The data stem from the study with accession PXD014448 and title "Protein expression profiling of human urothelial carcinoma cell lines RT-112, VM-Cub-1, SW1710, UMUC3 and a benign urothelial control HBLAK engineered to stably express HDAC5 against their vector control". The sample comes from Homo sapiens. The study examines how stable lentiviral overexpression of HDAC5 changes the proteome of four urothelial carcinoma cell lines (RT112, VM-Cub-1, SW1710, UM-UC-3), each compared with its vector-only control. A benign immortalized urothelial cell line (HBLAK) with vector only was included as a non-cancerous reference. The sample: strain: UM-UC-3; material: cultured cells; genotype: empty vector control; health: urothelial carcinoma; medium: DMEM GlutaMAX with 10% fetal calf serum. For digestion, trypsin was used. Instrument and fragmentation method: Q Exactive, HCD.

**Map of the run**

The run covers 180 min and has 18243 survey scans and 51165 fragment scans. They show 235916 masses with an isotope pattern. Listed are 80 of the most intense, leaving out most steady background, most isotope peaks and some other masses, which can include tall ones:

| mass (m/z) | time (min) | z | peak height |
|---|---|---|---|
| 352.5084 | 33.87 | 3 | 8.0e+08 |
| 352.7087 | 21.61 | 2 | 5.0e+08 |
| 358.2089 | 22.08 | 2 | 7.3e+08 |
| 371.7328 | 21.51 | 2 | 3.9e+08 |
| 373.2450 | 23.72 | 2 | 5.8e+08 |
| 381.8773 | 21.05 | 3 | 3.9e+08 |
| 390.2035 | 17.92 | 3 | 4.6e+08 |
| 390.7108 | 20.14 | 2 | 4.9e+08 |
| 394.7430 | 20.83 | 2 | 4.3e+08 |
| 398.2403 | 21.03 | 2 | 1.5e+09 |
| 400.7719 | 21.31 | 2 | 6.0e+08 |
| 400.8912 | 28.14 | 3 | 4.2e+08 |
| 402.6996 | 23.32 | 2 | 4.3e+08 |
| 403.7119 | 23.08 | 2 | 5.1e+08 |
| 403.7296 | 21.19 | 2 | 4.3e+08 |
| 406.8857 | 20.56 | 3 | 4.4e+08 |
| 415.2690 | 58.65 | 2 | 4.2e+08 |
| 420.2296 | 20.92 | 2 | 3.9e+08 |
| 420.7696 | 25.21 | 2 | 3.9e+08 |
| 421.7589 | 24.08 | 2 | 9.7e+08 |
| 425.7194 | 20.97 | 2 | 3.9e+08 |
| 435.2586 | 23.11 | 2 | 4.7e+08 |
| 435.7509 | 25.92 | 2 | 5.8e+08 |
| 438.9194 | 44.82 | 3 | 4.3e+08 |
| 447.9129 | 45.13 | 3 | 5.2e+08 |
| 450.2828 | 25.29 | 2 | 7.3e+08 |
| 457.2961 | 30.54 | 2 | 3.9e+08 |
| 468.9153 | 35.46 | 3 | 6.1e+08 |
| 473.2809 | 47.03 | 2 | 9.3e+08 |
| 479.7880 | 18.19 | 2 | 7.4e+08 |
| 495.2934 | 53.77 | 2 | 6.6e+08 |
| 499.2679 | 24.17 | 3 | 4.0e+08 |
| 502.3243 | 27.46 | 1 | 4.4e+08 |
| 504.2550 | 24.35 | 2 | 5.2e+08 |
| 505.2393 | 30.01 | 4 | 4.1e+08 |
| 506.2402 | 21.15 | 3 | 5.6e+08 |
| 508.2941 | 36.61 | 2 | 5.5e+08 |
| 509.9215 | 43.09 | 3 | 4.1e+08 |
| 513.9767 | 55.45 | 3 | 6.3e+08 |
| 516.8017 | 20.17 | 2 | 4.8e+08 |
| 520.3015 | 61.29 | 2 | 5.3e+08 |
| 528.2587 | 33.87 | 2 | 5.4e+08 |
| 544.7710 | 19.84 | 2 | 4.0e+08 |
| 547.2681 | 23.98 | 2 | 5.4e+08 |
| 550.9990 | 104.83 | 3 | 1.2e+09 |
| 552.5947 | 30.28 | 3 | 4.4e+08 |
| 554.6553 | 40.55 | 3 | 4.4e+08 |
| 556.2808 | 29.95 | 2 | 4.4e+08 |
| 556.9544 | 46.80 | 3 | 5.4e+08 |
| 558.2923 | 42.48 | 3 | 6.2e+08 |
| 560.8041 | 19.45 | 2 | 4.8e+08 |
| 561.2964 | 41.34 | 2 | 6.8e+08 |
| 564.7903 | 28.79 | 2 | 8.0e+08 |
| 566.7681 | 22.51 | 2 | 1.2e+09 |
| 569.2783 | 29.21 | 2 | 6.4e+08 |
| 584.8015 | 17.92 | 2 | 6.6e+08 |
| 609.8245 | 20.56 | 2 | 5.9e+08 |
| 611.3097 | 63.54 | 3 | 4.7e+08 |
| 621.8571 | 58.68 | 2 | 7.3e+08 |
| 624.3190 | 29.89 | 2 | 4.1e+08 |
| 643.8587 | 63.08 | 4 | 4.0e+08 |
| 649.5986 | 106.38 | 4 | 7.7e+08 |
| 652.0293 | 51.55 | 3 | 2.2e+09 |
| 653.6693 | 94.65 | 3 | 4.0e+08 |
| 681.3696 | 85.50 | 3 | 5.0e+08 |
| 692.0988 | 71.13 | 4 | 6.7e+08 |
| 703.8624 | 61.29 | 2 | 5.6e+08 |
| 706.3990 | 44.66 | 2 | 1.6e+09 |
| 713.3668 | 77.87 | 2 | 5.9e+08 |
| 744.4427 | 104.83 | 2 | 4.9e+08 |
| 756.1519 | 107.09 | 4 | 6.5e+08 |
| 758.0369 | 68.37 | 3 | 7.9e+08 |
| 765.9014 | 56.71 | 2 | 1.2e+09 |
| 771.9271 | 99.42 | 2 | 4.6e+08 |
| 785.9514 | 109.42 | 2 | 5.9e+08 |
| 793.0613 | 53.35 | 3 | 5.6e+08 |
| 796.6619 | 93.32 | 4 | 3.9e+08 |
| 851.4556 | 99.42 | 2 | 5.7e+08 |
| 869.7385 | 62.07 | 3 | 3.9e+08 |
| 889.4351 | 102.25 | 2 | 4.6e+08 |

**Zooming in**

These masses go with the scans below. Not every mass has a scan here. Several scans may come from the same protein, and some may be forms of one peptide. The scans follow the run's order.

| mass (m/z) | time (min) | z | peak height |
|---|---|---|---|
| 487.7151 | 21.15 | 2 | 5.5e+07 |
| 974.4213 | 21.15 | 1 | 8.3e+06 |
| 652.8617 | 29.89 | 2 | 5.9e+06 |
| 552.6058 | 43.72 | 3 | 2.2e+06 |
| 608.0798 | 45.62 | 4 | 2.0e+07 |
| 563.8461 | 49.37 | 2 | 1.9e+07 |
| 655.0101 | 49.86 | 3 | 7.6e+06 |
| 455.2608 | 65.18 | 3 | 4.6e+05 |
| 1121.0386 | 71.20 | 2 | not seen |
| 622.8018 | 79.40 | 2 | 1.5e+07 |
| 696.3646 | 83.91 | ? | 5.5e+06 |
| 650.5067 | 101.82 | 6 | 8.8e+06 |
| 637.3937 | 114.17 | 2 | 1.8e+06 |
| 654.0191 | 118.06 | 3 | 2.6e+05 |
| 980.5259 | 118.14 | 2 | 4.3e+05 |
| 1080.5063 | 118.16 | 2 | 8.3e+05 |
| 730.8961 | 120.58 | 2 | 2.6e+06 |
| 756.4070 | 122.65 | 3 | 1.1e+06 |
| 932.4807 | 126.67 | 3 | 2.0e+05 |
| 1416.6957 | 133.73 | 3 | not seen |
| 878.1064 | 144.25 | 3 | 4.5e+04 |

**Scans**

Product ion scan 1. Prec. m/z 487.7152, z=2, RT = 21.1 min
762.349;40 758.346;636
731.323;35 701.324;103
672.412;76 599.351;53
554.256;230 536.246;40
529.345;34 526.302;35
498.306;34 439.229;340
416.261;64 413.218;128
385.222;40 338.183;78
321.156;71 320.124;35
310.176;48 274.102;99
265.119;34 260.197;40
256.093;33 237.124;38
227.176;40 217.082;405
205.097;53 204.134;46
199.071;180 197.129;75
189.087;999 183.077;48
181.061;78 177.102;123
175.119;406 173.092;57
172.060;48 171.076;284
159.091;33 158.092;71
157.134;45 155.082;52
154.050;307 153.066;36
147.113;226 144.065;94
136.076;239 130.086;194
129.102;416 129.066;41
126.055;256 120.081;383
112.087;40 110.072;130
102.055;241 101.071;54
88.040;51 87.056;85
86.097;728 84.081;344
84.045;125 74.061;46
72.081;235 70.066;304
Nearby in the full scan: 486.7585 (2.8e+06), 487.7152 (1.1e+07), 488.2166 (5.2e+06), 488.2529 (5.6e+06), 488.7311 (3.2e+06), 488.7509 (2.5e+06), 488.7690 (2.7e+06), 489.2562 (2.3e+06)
Sequence: SEGFDTYR
Certainty: 0.99
Protein: Proliferating cell nuclear antigen (PCNA, P12004)
Peaks accounted for: y_1 175.119 | y_2 338.183 | y_3 439.229 | y_4 554.256 | y_5 701.324 | y_6 758.346 | b_2 217.082 | b_3 274.102 | y_1-NH3 158.092 | y_2-NH3 321.156 | y_4-H2O 536.246 | b_2-H2O 199.071 | b_3-H2O 256.093 | a_2 189.087 | internal GF-CO 177.102 | internal GF 205.097 | internal TY-CO 237.124 | internal TY 265.119 | internal GFD 320.124 | immonium T 74.061 | immonium E-H2O 84.045 | immonium D 88.040 | immonium E 102.055 | immonium R-NH3 112.087 | immonium F 120.081 | immonium Y 136.076

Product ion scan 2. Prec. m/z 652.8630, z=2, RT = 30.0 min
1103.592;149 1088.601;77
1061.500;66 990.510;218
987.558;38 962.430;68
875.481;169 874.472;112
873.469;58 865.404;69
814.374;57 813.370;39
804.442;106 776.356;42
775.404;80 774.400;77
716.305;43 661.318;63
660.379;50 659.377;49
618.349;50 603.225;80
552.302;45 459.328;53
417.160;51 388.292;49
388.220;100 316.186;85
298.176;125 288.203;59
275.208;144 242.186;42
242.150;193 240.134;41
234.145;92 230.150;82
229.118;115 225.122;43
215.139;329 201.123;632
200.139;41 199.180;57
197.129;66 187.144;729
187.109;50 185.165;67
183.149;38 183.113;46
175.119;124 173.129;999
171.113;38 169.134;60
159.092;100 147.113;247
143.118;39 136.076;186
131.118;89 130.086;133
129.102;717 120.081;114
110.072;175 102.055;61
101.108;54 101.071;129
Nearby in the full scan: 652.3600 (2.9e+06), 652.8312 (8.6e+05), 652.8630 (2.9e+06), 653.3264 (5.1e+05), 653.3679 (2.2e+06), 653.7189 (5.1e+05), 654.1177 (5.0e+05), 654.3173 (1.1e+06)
Sequence: SLLDASEEAIKK selected as M+1
Certainty: 0.90
Protein: Vinculin (VCL, P18206)
Peaks accounted for: y_1 147.113 | y_2 275.208 | y_3 388.292 | y_4 459.328 | y_7 804.442 | y_8 875.481 | y_9 990.510 | y_10 1103.592 | y_10^2 552.302 | b_2 201.123 | y_1-H2O 129.102 | y_1-NH3 130.086 | b_2-H2O 183.113 | a_2 173.129 | internal ASEE 417.160 | immonium K 101.108 | immonium E 102.055

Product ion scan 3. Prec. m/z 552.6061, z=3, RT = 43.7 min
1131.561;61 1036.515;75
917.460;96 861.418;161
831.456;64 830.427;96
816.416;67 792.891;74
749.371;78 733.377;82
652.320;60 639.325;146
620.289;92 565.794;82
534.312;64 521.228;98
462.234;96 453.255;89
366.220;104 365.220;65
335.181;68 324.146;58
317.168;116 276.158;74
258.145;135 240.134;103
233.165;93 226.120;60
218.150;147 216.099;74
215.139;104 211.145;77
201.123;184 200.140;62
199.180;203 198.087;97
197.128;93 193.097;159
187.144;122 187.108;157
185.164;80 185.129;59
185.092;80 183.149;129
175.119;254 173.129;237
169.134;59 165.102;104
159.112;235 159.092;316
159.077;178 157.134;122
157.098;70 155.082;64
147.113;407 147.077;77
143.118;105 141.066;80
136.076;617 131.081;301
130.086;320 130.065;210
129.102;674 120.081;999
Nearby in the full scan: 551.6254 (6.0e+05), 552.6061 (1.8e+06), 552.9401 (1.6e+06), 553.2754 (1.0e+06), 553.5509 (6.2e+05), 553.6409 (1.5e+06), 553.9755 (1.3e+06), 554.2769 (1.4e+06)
Sequence: ASGYFTRPWQWEK
Certainty: 0.99
Protein: Serine hydrolase RBBP9 (RBBP9, O75884)
Peaks accounted for: y_1 147.113 | y_2 276.158 | y_3 462.234 | y_8^2 565.794 | y_9^2 639.325 | y_11^2 749.371 | y_12^2 792.891 | b_2 159.077 | b_3 216.099 | y_1-H2O 129.102 | y_1-NH3 130.086 | y_2-H2O 258.145 | b_2-H2O 141.066 | b_3-H2O 198.087 | a_2 131.081 | immonium F 120.081 | immonium Y 136.076 | immonium W 159.092

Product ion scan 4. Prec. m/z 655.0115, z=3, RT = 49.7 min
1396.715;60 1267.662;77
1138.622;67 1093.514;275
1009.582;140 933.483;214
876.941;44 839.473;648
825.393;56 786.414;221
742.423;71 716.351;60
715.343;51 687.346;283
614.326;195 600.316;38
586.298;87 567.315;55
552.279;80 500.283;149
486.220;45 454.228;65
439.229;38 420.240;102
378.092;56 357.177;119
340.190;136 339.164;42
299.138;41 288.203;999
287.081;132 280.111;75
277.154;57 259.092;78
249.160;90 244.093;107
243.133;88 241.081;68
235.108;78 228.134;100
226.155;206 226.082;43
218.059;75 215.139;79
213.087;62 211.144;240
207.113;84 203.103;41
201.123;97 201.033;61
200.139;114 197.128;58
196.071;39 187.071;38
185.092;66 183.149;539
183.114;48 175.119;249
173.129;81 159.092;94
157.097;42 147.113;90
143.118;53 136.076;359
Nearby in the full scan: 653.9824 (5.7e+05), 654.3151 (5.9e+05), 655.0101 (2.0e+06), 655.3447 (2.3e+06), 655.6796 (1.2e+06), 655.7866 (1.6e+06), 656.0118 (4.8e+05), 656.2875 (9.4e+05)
Sequence: PLENLEEEGLPKNPDLR
Certainty: 0.99
Protein: 26S proteasome non-ATPase regulatory subunit 6 (PSMD6, Q15008)
Peaks accounted for: y_1 175.119 | y_2 288.203 | y_4 500.283 | y_5 614.326 | y_6 742.423 | y_7 839.473 | y_7^2 420.240 | y_9 1009.582 | y_10 1138.622 | y_11 1267.662 | y_12 1396.715 | y_15^2 876.941 | y_16^2 933.483 | b_2 211.144 | b_3 340.190 | b_4 454.228 | b_5 567.315 | b_7 825.393 | a_2 183.149 | internal PD-CO 185.092 | internal EG 187.071 | internal NL-CO 200.139 | internal PD 213.087 | internal LE-CO 215.139 | internal EN-H2O 226.082 | internal PK 226.155 | internal NL 228.134 | internal EE-H2O 241.081 | internal LE 243.133 | internal EN 244.093 | internal EE 259.092 | internal LEN-H2O 339.164 | internal LEN 357.177 | internal ENLE 486.220 | internal PKNPD 552.279

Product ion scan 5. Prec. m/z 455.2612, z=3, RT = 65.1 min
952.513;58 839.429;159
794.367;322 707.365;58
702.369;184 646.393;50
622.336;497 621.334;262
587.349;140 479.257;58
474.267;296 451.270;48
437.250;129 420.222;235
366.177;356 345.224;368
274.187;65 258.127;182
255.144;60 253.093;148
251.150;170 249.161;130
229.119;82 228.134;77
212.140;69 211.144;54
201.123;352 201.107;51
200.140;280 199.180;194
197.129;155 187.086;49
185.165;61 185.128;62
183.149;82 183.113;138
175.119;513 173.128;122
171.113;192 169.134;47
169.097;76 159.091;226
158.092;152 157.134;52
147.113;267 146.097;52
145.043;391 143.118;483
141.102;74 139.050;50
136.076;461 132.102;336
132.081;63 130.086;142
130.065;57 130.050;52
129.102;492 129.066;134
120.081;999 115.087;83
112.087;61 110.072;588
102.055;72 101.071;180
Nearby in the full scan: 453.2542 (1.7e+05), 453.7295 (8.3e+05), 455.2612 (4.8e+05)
Sequence: AGLGILHDIEGIR
Certainty: 0.99
Protein: tRNA N6-adenosine threonylcarbamoyltransferase, mitochondrial (OSGEPL1, Q9H4B0)
Peaks accounted for: y_1 175.119 | y_3 345.224 | y_4 474.267 | y_5 587.349 | y_7 839.429 | y_7^2 420.222 | y_8 952.513 | b_2 129.066 | y_1-NH3 158.092 | a_2 101.071 | internal GLG 228.134 | internal LHD 366.177 | internal ILHD 479.257 | immonium E 102.055 | immonium H 110.072 | immonium R-NH3 112.087

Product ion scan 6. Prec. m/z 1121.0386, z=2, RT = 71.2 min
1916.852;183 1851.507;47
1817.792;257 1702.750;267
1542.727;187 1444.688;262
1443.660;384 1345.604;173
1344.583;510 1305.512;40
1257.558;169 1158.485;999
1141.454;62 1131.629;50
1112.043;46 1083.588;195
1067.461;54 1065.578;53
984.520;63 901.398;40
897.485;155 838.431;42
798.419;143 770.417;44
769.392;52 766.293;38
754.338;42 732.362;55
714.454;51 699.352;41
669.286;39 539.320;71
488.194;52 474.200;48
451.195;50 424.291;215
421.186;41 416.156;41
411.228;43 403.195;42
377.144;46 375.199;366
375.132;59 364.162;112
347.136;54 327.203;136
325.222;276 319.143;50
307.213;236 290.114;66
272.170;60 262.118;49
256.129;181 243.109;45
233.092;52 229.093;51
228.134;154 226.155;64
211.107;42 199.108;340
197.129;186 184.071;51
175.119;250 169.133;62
Sequence: KPVVDC(cam)VVSVPC(cam)FYTDAER
Certainty: 0.99
Protein: Heat shock 70 kDa protein 4 (HSPA4, P34932)
Peaks accounted for: y_1 175.119 | y_3 375.199 | y_6 754.338 | y_7 901.398 | y_9 1158.485 | y_10 1257.558 | y_11 1344.583 | y_12 1443.660 | y_13 1542.727 | y_14 1702.750 | y_15 1817.792 | y_16 1916.852 | b_2 226.155 | b_3 325.222 | b_4 424.291 | b_5 539.320 | b_6 699.352 | b_7 798.419 | b_8 897.485 | b_9 984.520 | b_10 1083.588 | y_9-NH3 1141.454 | b_3-H2O 307.213 | b_10-H2O 1065.578 | p-H2O^2 1112.043 | internal PV-CO 169.133 | internal PV 197.129 | internal VDC(cam) 375.132 | internal VVDC(cam) 474.200

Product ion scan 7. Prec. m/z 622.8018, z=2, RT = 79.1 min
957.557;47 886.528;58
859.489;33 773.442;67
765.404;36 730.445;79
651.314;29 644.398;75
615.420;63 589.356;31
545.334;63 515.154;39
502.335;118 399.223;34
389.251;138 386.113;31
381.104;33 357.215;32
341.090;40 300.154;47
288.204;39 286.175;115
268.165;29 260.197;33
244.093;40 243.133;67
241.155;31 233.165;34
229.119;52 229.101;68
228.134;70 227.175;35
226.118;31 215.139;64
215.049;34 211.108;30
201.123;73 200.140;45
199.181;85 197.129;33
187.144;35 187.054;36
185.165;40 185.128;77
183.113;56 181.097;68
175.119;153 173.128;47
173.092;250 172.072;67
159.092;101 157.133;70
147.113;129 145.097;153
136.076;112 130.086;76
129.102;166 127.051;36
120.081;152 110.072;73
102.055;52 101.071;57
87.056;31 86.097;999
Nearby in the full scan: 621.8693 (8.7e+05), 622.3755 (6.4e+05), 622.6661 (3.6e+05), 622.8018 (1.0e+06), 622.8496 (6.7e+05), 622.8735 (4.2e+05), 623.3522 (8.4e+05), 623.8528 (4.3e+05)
Sequence: C(pyrocam)AGNEDIITLR
Certainty: 0.75
Protein: Proliferating cell nuclear antigen (PCNA, P12004), if the peptide is right
Peaks accounted for: y_1 175.119 | y_2 288.204 | y_3 389.251 | y_4 502.335 | y_5 615.420 | y_6 730.445 | y_7 859.489 | b_2 215.049 | b_4 386.113 | b_5 515.154 | y_6-NH3^2 357.215 | a_2 187.054 | immonium L/I 86.097 | immonium N 87.056 | immonium E 102.055

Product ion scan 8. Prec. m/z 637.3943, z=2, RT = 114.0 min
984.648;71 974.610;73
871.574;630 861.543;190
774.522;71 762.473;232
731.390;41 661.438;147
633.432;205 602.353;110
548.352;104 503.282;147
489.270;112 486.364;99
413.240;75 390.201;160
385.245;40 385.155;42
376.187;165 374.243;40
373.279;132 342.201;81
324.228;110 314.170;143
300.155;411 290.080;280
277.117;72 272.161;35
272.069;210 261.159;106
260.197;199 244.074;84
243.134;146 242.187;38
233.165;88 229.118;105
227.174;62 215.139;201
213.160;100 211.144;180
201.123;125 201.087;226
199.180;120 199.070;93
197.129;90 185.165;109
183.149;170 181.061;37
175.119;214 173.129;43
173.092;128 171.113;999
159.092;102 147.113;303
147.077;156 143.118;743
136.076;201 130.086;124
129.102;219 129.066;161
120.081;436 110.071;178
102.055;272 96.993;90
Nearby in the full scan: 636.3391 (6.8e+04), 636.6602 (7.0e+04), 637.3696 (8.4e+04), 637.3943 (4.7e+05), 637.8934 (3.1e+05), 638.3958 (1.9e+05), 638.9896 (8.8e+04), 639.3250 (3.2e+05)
Sequence: VAELVEFLLLK
Certainty: 0.99
Protein: Melanoma-associated antigen C2 (MAGEC2, Q9UBF1)
Peaks accounted for: y_1 147.113 | y_2 260.197 | y_3 373.279 | y_4 486.364 | y_5 633.432 | y_6 762.473 | y_7 861.543 | b_2 171.113 | b_3 300.155 | b_4 413.240 | y_1-H2O 129.102 | y_1-NH3 130.086 | y_2-H2O 242.187 | a_2 143.118 | a_3 272.161 | a_4 385.245 | internal AEL 314.170 | internal ELV 342.201 | internal FLL 374.243 | internal VEF 376.187 | internal EFL 390.201 | internal LVEF 489.270 | internal EFLL 503.282 | immonium E 102.055 | immonium F 120.081

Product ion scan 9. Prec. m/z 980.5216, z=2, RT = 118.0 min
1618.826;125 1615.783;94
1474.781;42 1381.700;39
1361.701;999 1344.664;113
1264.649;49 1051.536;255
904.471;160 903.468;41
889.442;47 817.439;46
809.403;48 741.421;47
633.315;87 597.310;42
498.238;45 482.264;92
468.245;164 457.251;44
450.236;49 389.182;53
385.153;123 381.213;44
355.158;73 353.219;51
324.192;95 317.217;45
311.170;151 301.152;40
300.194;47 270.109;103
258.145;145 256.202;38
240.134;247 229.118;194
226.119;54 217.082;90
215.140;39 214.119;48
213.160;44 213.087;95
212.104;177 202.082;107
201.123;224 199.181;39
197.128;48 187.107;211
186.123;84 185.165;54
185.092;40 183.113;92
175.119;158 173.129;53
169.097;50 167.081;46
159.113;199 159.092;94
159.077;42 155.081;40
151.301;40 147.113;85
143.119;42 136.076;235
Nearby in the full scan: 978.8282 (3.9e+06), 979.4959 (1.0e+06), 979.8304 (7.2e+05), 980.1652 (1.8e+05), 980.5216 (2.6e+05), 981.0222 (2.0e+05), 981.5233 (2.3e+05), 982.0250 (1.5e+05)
Sequence: EVLGSLPNVFSALC(cam)LNAR
Certainty: 0.99
Protein: E3 ubiquitin-protein ligase HUWE1 (HUWE1, Q7Z6Z7)
Peaks accounted for: y_1 175.119 | y_5 633.315 | y_7 817.439 | y_8 904.471 | y_9 1051.536 | y_11 1264.649 | y_12 1361.701 | y_13 1474.781 | y_15 1618.826 | b_2 229.118 | y_12-NH3 1344.664 | b_3-H2O 324.192 | b_4-H2O 381.213 | b_5-H2O 468.245 | a_2 201.123 | internal SA 159.077 | internal VL-CO 185.165 | internal NV-CO 186.123 | internal PN 212.104 | internal VL 213.160 | internal NV 214.119 | internal LGS-H2O 240.134 | internal LGS 258.145 | internal PNV 311.170

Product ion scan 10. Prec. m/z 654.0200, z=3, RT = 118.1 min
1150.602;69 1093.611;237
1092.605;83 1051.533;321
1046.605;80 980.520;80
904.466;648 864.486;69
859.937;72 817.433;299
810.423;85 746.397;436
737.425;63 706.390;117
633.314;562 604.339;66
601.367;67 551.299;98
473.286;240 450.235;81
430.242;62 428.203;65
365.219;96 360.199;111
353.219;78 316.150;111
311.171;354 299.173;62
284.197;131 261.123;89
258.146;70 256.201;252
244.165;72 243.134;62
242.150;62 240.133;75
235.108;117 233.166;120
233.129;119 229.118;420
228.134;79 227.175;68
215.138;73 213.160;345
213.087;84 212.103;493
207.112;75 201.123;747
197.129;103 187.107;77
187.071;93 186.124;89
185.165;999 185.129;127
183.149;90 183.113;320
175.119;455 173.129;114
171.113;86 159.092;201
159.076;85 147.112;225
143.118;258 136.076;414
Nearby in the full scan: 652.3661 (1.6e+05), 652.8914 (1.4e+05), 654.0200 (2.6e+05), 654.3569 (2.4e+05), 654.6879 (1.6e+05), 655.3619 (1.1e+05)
The same neutral mass as scan 9, at another charge and at about the same time. Recurring here: that scan's b_2, y_1, y_5, y_7, y_8 and y_9.
Sequence: EVLGSLPNVFSALC(cam)LNAR
Certainty: 0.99
Protein: E3 ubiquitin-protein ligase HUWE1 (HUWE1, Q7Z6Z7)
Peaks accounted for: y_1 175.119 | y_3 360.199 | y_4 473.286 | y_5 633.314 | y_6 746.397 | y_7 817.433 | y_8 904.466 | y_9 1051.533 | y_10 1150.602 | b_2 229.118 | a_2 201.123 | p^2 980.520 | internal LGS-H2O 240.133 | internal LGS 258.146 | internal LNA 299.173 | internal PNV 311.171

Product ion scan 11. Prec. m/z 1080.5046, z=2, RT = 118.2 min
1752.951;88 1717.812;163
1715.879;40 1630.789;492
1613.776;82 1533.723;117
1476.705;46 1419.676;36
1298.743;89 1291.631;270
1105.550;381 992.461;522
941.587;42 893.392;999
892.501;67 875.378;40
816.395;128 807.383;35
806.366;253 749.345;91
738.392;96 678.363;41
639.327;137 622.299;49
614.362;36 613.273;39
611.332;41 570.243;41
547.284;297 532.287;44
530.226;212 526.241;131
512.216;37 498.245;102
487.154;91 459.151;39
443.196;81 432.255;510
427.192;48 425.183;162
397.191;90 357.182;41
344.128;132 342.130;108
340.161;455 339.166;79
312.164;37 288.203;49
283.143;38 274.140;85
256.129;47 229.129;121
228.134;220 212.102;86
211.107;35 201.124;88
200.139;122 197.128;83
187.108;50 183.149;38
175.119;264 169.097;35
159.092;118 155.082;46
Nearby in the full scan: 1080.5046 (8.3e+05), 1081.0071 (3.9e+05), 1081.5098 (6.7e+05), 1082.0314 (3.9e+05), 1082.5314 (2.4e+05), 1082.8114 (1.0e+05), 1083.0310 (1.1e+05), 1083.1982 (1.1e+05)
Sequence: C(pyrocam)LSVSPGGQWLVSGSDDGSLR
Certainty: 0.70
Protein: Ribosome biogenesis protein BOP1 (BOP1, Q14137), if the peptide is right
Peaks accounted for: y_1 175.119 | y_2 288.203 | y_4 432.255 | y_5 547.284 | y_7 749.345 | y_8 806.366 | y_9 893.392 | y_10 992.461 | y_11 1105.550 | y_12 1291.631 | y_13 1419.676 | y_14 1476.705 | y_15 1533.723 | y_16 1630.789 | y_17 1717.812 | b_3 344.128 | b_4 443.196 | b_5 530.226 | y_9-H2O 875.378 | y_16-NH3 1613.776 | y_16-NH3^2 807.383 | b_4-H2O 425.183 | b_5-H2O 512.216 | internal PG 155.082 | internal SV-H2O 169.097 | internal SV 187.108 | internal LS 201.124 | internal PGG 212.102 | internal SVS-H2O 256.129 | internal SVS 274.140 | internal PGGQ 340.161 | internal PGGQW 526.241 | internal PGGQWL 639.327 | immonium W 159.092

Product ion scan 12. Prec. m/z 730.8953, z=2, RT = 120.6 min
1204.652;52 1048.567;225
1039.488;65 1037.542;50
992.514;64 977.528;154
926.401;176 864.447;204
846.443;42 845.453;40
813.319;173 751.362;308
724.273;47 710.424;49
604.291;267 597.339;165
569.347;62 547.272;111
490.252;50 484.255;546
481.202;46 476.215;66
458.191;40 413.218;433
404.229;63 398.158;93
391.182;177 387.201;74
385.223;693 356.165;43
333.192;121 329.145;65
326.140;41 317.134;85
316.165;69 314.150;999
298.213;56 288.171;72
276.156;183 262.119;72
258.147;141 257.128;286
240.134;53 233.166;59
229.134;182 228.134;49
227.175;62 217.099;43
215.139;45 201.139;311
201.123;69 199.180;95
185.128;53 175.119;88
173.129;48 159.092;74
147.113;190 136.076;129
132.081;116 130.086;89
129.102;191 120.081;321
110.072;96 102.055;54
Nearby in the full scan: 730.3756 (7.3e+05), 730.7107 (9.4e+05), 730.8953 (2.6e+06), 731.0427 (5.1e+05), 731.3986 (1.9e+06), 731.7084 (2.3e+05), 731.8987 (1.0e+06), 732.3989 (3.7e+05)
Sequence: no peptide assigned
Several fragments fit a peptide of similar m/z: HEDVC(cam)TALLITAFNSLAWK, charge 3, m/z 730.38; its peaks: y_1 147.113 | y_2 333.192 | y_3 404.229 | b_4 481.202 | b_7 813.319 | b_8 926.401 | y_9 1037.542 | b_9 1039.488

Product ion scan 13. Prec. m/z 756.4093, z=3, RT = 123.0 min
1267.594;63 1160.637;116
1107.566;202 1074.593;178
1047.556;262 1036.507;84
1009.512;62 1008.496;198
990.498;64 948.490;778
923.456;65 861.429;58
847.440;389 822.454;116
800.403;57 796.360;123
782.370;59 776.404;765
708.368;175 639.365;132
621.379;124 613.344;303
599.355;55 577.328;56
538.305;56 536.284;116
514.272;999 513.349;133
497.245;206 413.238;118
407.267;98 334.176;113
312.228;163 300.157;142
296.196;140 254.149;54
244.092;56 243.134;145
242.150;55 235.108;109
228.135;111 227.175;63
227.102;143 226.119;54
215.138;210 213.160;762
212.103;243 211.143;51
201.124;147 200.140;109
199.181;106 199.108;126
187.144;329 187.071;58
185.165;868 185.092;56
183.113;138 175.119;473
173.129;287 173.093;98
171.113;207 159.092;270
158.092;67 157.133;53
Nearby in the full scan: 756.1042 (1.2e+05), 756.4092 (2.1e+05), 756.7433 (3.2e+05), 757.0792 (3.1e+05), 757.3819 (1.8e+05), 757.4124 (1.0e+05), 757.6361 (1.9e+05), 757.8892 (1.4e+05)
Sequence: VIVAEFDSFVLVTAYVPNAGR
Certainty: 0.99
Protein: DNA repair nuclease/redox regulator APEX1 (APEX1, P27695)
Peaks accounted for: y_1 175.119 | y_5 514.272 | y_6 613.344 | y_7 776.404 | y_8 847.440 | y_9 948.490 | y_10 1047.556 | y_11 1160.637 | b_2 213.160 | b_3 312.228 | b_8 861.429 | b_9 1008.496 | b_10 1107.566 | y_1-NH3 158.092 | y_5-NH3 497.245 | b_9-H2O 990.498 | a_2 185.165 | internal VA 171.113 | internal TA 173.093 | internal VT-CO 173.129 | internal VT-H2O 183.113 | internal VT 201.124 | internal PN 212.103 | internal SF 235.108 | internal VAE 300.157 | internal SFV 334.176 | internal IVAE 413.238

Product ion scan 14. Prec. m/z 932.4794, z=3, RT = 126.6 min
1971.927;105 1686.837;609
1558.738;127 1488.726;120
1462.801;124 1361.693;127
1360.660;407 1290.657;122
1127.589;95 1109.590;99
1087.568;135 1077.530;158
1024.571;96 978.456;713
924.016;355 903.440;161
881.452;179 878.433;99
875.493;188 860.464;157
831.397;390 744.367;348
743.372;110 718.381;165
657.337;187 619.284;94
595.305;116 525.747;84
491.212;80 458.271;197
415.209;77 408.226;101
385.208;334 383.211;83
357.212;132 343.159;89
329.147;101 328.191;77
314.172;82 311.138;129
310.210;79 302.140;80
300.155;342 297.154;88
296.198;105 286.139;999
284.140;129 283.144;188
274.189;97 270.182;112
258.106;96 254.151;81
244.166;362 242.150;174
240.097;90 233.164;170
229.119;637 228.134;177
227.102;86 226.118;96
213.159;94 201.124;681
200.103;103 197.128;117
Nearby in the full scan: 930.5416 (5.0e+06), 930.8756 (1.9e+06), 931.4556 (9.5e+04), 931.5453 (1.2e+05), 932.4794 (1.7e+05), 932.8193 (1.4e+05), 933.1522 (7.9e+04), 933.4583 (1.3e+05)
Sequence: DLGVLDVIFHPTQPWVFSSGAD(-h2o)GTVR
Certainty: 0.25
Alternative assignments: DLGVLDVIFHPTQPWVFSSGADGT(-h2o)VR [0.10]
Positional isomers that this scan does not fully resolve.
Protein: Ribosome biogenesis protein BOP1 (BOP1, Q14137), if the peptide is right
Peaks accounted for (best match): y_2 274.189 | y_7 657.337 | y_8 744.367 | y_9 831.397 | y_10 978.456 | y_11 1077.530 | y_13 1360.660 | y_14 1488.726 | y_16 1686.837 | b_2 229.119 | b_3 286.139 | b_4 385.208 | b_10 1109.590 | b_13^2 718.381 | y_17-H2O^2 903.440 | b_6-H2O 595.305 | a_2 201.124 | a_4 357.212 | internal VL 213.159 | internal QP 226.118 | internal LGV 270.182 | internal PW 284.140 | internal PWV 383.211

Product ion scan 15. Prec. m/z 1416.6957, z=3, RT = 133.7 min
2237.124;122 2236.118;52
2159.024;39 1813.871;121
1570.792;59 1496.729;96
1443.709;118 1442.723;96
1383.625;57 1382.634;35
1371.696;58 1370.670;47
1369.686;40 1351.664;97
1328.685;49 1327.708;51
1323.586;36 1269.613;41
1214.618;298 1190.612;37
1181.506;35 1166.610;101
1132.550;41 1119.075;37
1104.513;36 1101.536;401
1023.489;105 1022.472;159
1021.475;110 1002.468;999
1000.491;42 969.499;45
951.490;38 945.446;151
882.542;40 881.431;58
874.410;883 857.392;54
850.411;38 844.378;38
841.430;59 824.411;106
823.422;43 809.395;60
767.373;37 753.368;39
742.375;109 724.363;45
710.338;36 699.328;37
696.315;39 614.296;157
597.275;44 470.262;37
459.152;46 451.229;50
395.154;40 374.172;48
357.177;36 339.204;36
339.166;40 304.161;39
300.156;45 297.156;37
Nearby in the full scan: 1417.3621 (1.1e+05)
Sequence: QVLEGSQVGAYFGSAIALADLNNDGWQDLLVGAPYYFER selected as M+1
Certainty: 0.55
Alternative assignments: QVLEGSQVGAYFGSAIALADLN(deam)NDGWQDLLVGAPYYFER [0.15]; QVLEGSQVGAYFGSAIALADLNN(deam)DGWQDLLVGAPYYFER [0.15]
A deamidated peptide is hard to tell from a heavier isotope of the unmodified one.
Protein: Integrin alpha-3 (ITGA3, P26006)
Peaks accounted for (best match): y_2 304.161 | y_3 451.229 | y_4 614.296 | y_6 874.410 | y_7 945.446 | y_8 1002.468 | y_9 1101.536 | y_10 1214.618 | y_11 1327.708 | y_12 1442.723 | y_13 1570.792 | y_15 1813.871 | b_4 470.262 | b_7 742.375 | b_10 969.499 | b_11 1132.550 | y_6-NH3 857.392 | b_7-H2O 724.363 | b_8-H2O 823.422 | b_8-NH3 824.411 | b_9-NH3 881.431 | b_10-H2O 951.490 | internal LEG 300.156 | internal QDL 357.177

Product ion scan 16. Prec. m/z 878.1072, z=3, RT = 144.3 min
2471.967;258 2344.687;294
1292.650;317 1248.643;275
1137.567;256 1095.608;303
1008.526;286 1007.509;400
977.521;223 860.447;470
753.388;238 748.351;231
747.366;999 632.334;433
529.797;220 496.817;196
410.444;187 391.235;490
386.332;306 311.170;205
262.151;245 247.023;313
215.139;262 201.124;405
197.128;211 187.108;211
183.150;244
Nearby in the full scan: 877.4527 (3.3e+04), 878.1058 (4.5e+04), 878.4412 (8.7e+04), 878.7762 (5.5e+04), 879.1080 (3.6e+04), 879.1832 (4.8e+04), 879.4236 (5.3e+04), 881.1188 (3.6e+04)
Sequence: SLTLGYMAEAFGVGVEFIDQELSR
Certainty: 0.90
Protein: 26S proteasome non-ATPase regulatory subunit 6 (PSMD6, Q15008)
Peaks accounted for: y_2 262.151 | y_5 632.334 | y_6 747.366 | y_7 860.447 | y_8 1007.509 | y_11 1292.650 | b_2 201.124

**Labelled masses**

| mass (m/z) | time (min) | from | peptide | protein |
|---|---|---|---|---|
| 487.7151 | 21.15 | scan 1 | SEGFDTYR | PCNA |
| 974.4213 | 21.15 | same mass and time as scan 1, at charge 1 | SEGFDTYR | PCNA |
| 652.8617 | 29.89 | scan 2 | SLLDASEEAIKK selected as M+1 | VCL |
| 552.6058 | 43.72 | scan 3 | ASGYFTRPWQWEK | RBBP9 |
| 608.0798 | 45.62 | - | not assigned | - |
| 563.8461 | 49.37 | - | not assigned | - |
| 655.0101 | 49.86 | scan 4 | PLENLEEEGLPKNPDLR | PSMD6 |
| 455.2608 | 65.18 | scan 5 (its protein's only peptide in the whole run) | AGLGILHDIEGIR | OSGEPL1 (rests on one peptide) |
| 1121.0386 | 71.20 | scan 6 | KPVVDC(cam)VVSVPC(cam)FYTDAER | HSPA4 |
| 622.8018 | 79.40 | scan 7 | C(pyrocam)AGNEDIITLR (uncertain) | PCNA, if the peptide is right |
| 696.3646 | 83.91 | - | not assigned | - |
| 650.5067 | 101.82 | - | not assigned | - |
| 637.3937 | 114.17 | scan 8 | VAELVEFLLLK | MAGEC2 |
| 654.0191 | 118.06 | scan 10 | EVLGSLPNVFSALC(cam)LNAR | HUWE1 |
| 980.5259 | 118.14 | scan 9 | EVLGSLPNVFSALC(cam)LNAR | HUWE1 |
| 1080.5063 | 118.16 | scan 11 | C(pyrocam)LSVSPGGQWLVSGSDDGSLR (uncertain) | BOP1, if the peptide is right |
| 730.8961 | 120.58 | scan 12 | not assigned | - |
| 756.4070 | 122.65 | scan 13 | VIVAEFDSFVLVTAYVPNAGR | APEX1 |
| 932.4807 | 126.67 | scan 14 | DLGVLDVIFHPTQPWVFSSGAD(-h2o)GTVR (only a guess) | BOP1, if the peptide is right |
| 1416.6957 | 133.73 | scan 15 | QVLEGSQVGAYFGSAIALADLNNDGWQDLLVGAPYYFER selected as M+1 (uncertain) | ITGA3 |
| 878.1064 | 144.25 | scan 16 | SLTLGYMAEAFGVGVEFIDQELSR | PSMD6 |

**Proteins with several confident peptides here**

- Scans 4 and 16: 2 peptides of 26S proteasome non-ATPase regulatory subunit 6 (PSMD6, Q15008). These scans cover residues 2-18 and 313-336 of its 389 residues.